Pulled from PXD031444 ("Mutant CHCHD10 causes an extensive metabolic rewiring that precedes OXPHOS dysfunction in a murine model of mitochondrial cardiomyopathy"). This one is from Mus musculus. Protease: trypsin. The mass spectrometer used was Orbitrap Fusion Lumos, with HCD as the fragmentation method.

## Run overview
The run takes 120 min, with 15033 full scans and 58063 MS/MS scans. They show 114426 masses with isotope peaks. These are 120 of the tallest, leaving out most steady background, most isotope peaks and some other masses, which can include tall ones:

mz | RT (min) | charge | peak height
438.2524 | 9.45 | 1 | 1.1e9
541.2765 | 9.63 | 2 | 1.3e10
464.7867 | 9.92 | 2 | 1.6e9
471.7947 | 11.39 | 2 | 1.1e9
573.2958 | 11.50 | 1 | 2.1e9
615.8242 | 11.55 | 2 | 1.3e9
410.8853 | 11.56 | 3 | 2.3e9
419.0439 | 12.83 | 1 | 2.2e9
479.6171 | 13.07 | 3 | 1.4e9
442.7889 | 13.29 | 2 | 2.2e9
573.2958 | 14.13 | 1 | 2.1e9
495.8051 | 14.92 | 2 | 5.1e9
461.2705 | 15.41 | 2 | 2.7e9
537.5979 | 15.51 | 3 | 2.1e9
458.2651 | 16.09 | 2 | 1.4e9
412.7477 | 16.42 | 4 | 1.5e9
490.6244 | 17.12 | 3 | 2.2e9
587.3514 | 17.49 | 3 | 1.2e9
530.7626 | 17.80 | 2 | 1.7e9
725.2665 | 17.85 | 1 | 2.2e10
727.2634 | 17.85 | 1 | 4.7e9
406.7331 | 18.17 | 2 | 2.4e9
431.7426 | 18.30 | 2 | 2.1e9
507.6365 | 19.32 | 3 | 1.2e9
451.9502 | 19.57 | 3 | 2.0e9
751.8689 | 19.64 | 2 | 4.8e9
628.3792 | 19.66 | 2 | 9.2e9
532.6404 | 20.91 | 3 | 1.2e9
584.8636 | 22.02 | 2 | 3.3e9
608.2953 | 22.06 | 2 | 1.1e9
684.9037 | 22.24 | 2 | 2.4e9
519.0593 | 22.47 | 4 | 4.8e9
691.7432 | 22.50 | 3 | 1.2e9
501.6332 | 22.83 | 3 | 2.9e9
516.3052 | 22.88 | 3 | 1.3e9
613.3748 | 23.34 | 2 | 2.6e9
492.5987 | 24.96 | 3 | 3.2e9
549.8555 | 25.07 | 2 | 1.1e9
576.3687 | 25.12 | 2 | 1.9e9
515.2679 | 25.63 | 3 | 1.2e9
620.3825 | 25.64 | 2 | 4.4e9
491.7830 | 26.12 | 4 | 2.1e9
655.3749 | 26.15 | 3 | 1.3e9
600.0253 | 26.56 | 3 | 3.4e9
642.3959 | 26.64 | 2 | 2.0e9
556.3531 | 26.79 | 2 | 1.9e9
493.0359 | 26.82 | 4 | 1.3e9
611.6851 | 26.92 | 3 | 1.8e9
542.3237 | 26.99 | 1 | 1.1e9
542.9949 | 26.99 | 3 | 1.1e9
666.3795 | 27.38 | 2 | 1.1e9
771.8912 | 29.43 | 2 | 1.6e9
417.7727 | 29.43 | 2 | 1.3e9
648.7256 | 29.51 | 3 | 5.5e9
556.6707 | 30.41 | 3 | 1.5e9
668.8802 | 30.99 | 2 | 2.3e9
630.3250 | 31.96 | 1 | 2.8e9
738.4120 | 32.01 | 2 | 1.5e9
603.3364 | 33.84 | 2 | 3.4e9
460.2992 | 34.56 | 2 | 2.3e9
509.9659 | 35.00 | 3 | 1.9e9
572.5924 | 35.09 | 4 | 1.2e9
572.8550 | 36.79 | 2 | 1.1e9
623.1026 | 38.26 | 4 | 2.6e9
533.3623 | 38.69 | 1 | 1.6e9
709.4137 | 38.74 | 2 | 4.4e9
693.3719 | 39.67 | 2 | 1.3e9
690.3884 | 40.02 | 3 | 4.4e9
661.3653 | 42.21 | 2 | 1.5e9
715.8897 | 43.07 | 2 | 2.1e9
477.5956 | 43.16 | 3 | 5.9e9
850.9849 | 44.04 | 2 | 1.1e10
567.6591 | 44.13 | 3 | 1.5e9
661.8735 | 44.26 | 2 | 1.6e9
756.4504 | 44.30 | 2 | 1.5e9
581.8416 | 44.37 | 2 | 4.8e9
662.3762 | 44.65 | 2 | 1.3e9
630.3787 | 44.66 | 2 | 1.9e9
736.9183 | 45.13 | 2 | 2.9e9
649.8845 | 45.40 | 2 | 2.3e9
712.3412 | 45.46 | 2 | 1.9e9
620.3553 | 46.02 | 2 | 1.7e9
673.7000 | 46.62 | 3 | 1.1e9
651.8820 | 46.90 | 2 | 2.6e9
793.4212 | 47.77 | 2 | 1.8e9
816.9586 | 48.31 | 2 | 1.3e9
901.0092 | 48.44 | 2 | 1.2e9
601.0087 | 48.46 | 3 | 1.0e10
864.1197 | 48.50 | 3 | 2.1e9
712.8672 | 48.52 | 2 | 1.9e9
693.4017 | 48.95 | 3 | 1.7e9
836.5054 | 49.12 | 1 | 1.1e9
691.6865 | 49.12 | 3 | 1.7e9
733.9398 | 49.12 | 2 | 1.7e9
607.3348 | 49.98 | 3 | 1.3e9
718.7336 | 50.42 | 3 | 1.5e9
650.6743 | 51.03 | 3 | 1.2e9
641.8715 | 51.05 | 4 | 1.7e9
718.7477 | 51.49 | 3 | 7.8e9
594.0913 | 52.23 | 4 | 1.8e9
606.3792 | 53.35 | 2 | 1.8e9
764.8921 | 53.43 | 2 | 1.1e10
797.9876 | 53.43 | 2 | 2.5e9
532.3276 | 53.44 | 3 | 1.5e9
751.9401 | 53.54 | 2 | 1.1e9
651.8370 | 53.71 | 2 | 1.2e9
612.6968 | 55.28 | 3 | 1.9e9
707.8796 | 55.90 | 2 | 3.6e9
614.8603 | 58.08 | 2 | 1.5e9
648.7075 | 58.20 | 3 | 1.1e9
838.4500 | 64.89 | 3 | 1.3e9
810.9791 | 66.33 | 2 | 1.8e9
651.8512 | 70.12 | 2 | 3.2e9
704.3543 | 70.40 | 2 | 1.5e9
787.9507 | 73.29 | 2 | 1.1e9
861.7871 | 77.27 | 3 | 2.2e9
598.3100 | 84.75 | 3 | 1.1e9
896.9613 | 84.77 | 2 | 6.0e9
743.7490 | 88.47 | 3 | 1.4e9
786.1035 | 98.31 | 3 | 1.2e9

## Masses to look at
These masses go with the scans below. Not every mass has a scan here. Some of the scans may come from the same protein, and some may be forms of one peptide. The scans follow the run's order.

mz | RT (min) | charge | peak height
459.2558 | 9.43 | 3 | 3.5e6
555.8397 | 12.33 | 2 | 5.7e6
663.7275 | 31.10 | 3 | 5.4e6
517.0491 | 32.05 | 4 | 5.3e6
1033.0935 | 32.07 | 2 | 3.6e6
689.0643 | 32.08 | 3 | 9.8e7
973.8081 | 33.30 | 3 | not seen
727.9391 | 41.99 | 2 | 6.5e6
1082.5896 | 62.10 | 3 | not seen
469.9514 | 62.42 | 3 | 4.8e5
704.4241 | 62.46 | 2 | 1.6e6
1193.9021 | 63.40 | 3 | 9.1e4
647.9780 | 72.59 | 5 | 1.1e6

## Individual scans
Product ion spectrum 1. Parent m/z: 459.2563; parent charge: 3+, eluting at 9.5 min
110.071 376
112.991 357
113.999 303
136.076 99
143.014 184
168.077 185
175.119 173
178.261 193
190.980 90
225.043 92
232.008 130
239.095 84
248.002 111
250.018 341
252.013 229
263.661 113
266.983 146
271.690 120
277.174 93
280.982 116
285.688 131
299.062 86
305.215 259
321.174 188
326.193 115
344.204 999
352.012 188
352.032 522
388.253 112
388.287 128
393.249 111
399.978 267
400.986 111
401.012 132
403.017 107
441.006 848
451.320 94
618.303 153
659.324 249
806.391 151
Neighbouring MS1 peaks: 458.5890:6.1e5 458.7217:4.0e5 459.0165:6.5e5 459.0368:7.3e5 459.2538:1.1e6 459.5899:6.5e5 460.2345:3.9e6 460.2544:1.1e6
Rank 1: K(tmtpro)HFGAGGNQR (tentative, 40%); else (tmtpro)-KHFGAGGNQR (speculative, 10%)
The doubt is over which residue is modified.
Peak assignments (best match): 110.071 is imm. H; 175.119 is y1; 277.174 is b2-NH3^2+; 285.688 is b2^2+; 305.215 is intact tag; 659.324 is y7; 806.391 is y8

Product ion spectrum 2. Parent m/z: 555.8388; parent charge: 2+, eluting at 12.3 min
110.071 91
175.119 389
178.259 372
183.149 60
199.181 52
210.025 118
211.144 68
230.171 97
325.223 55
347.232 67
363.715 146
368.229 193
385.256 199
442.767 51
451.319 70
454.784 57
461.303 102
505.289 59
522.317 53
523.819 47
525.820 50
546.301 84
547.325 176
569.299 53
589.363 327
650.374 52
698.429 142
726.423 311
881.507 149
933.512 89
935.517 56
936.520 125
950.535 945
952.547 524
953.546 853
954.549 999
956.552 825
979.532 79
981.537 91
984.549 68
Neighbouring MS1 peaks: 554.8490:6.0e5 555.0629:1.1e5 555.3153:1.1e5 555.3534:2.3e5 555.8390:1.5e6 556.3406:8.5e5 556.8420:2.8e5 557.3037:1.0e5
Rank 1: (tmtpro)-GVQHPLR (good, 95%)
Peak assignments: 110.071 is imm. H; 175.119 is y1; 363.715 is b4^2+; 368.229 is y3-NH3; 385.256 is y3; 461.303 is b2; 505.289 is y4-NH3; 522.317 is y4; 547.325 is prec-NH3^2+; 589.363 is b3; 650.374 is y5; 698.429 is a4; 726.423 is b4

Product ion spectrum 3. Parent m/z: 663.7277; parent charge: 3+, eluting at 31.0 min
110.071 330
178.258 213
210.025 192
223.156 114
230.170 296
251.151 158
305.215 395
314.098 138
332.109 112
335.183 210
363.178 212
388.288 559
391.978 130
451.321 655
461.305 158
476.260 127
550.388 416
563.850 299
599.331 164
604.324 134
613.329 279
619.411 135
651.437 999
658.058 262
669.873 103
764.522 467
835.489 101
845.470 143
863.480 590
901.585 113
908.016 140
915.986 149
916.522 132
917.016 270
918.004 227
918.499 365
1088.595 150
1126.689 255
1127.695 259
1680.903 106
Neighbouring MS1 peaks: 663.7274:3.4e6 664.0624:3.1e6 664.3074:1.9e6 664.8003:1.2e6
Rank 1: EDSVK(tmtpro)PGAHLTVK(tmtpro) (firm, 99%)
Peak assignments: 110.071 is imm. H; 223.156 is internal-HL-CO; 251.151 is internal-HL; 305.215 is intact tag; 314.098 is b3-H2O; 332.109 is b3; 363.178 is internal-PGAH; 451.321 is y1; 476.260 is internal-PGAHL; 550.388 is y2; 563.850 is y8^2+; 604.324 is b9-H2O^2+; 613.329 is b9^2+; 619.411 is internal-SVK(tmtpro); 651.437 is y3; 658.058 is prec-NH3^3+; 669.873 is b10^2+; 764.522 is y4; 835.489 is a5; 845.470 is b5-H2O; 863.480 is b5; 901.585 is y5; 1088.595 is b8; 1126.689 is y8; 1127.695 is y8 isotope

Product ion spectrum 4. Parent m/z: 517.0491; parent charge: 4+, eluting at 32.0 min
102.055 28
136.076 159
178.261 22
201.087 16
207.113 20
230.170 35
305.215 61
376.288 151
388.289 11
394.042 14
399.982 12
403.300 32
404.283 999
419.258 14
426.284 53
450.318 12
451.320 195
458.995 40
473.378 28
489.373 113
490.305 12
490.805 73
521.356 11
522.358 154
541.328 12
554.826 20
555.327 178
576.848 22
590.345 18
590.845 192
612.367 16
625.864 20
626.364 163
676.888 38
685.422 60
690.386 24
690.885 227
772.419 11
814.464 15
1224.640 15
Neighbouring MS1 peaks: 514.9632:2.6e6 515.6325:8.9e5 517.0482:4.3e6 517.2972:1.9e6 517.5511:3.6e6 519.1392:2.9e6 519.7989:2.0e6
Rank 1: (tmtpro)-NK(tmtpro)EEAAEYAK(tmtpro) (firm, 99%)
Peak assignments: 102.055 is imm. E; 136.076 is imm. Y; 201.087 is internal-EA; 305.215 is intact tag; 419.258 is b1; 426.284 is b2^2+; 451.320 is y1; 490.805 is b3^2+; 522.358 is y2; 555.327 is b4^2+; 590.845 is b5^2+; 626.364 is b6^2+; 685.422 is y3; 690.885 is b7^2+; 772.419 is b8^2+; 814.464 is y4

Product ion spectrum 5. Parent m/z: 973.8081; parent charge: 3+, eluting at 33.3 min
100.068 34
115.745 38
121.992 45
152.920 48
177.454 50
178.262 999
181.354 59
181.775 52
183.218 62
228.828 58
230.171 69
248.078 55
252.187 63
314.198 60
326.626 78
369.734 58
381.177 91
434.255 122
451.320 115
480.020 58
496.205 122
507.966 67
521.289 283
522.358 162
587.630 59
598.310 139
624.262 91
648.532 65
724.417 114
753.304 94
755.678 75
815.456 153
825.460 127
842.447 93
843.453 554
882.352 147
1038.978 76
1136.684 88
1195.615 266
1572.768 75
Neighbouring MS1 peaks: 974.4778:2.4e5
Rank 1: (tmtpro)-ESPPQPPADDGAEEPGSETSDAK(tmtpro) (good, 90%)
Peak assignments: 381.177 is internal-PPAD; 434.255 is b1; 451.320 is y1; 496.205 is internal-PPADD; 521.289 is b2; 522.358 is y2; 598.310 is y9^2+; 724.417 is y4; 815.456 is a5; 825.460 is y5; 843.453 is b5; 1038.978 is y18^2+; 1195.615 is y9

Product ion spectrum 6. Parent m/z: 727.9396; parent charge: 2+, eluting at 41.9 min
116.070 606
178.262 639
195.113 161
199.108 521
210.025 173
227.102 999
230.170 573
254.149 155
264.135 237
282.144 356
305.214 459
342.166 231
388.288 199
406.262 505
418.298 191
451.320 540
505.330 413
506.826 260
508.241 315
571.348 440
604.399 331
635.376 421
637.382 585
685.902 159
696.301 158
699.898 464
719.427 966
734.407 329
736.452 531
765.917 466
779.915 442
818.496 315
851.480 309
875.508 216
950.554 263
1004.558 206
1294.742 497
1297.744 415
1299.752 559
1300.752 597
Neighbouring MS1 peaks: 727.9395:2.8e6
Rank 1: (tmtpro)-TVVDVGEK(tmtpro) (firm, 99%)
Peak assignments: 305.214 is intact tag; 406.262 is b1; 451.320 is y1; 505.330 is b2; 604.399 is b3; 637.382 is y3; 719.427 is b4; 736.452 is y4; 818.496 is b5; 851.480 is y5; 875.508 is b6; 950.554 is y6; 1004.558 is b7

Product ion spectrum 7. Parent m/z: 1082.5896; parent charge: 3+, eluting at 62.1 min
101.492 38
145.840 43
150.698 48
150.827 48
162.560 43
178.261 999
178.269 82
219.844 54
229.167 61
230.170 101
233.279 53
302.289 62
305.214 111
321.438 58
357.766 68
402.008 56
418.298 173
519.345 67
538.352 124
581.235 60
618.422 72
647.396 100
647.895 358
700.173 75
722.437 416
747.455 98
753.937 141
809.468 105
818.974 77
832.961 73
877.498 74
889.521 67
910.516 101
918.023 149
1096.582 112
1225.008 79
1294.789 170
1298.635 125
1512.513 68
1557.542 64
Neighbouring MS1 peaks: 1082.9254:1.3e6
Rank 1: (tmtpro)-ITVEK(tmtpro)DPDSALGISDGETSPSSK(tmtpro) (firm, 99%)
Peak assignments: 305.214 is intact tag; 418.298 is b1; 519.345 is b2; 538.352 is y2; 618.422 is b3; 647.895 is b6^2+; 722.437 is y4; 747.455 is b4; 753.937 is b8^2+; 809.468 is y5; 832.961 is b10^2+; 889.521 is b11^2+; 910.516 is y6; 918.023 is b12^2+; 1096.582 is y8; 1294.789 is b6; 1298.635 is y10

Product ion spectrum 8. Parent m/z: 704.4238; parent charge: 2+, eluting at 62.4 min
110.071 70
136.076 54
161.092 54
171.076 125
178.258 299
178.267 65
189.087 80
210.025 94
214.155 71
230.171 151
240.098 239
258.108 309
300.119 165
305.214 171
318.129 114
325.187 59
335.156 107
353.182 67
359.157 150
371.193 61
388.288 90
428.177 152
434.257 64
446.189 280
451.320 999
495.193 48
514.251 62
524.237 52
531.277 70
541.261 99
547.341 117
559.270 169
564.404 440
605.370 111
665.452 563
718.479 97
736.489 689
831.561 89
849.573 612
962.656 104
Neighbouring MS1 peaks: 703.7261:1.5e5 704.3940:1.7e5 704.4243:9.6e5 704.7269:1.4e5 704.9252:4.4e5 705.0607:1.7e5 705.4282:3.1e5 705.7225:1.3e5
Rank 1: STEQILATLK(tmtpro) (firm, 99%)
Peak assignments: 161.092 is a2; 171.076 is b2-H2O; 189.087 is b2; 240.098 is internal-EQ-H2O; 258.108 is internal-EQ; 300.119 is b3-H2O; 305.214 is intact tag; 318.129 is b3; 353.182 is internal-EQI-H2O; 359.157 is internal-TEQ; 371.193 is internal-EQI; 428.177 is b4-H2O; 446.189 is b4; 451.320 is y1; 531.277 is a5; 541.261 is b5-H2O; 559.270 is b5; 564.404 is y2; 665.452 is y3; 718.479 is y4-H2O; 736.489 is y4; 831.561 is y5-H2O; 849.573 is y5; 962.656 is y6

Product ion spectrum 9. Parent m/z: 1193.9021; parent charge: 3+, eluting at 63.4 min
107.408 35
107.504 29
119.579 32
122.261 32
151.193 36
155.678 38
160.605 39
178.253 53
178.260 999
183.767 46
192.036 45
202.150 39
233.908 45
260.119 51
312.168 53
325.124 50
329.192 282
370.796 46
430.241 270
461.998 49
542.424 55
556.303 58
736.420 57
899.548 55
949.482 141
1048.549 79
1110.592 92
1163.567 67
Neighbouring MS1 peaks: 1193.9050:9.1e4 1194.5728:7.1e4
Rank 1: (tmtpro)-LGSEEEVDEDLTVDESSQDSPPSQASLTPGR as its M+1 isotope (tentative, 60%)
Peak assignments: 312.168 is y3-NH3; 329.192 is y3; 430.241 is y4; 949.482 is b6; 1048.549 is b7; 1110.592 is y11; 1163.567 is b8

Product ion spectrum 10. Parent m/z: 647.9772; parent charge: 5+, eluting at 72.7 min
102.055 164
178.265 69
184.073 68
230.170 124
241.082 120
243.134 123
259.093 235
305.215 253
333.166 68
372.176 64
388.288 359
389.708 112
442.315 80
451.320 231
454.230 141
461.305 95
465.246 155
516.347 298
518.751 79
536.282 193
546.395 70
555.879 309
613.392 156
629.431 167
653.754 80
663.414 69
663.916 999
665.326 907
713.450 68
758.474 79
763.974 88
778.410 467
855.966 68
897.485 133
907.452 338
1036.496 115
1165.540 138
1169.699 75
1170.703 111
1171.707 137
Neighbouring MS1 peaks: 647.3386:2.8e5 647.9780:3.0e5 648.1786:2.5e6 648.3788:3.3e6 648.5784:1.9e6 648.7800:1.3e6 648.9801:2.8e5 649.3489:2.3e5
Rank 1: not identified

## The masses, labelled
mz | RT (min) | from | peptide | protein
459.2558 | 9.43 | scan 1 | K(tmtpro)HFGAGGNQR (only a guess) | Vps35, if the peptide is right
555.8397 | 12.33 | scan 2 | (tmtpro)-GVQHPLR | Vps35
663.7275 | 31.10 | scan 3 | EDSVK(tmtpro)PGAHLTVK(tmtpro) | Hnrnpa3
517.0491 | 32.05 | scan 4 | (tmtpro)-NK(tmtpro)EEAAEYAK(tmtpro) | Rps6
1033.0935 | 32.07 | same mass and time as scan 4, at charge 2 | (tmtpro)-NK(tmtpro)EEAAEYAK(tmtpro) | Rps6
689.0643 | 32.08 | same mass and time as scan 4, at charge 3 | (tmtpro)-NK(tmtpro)EEAAEYAK(tmtpro) | Rps6
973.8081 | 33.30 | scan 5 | (tmtpro)-ESPPQPPADDGAEEPGSETSDAK(tmtpro) | Mapt
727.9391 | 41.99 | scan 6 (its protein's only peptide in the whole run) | (tmtpro)-TVVDVGEK(tmtpro) | Ttc7b (rests on one peptide)
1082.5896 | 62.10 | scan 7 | (tmtpro)-ITVEK(tmtpro)DPDSALGISDGETSPSSK(tmtpro) | Cobll1
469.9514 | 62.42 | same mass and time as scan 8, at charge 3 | STEQILATLK(tmtpro) | Prpf19
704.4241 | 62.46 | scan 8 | STEQILATLK(tmtpro) | Prpf19
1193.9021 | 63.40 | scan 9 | (tmtpro)-LGSEEEVDEDLTVDESSQDSPPSQASLTPGR as its M+1 isotope (uncertain) | Mapt, if the peptide is right
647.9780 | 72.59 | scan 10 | unknown | -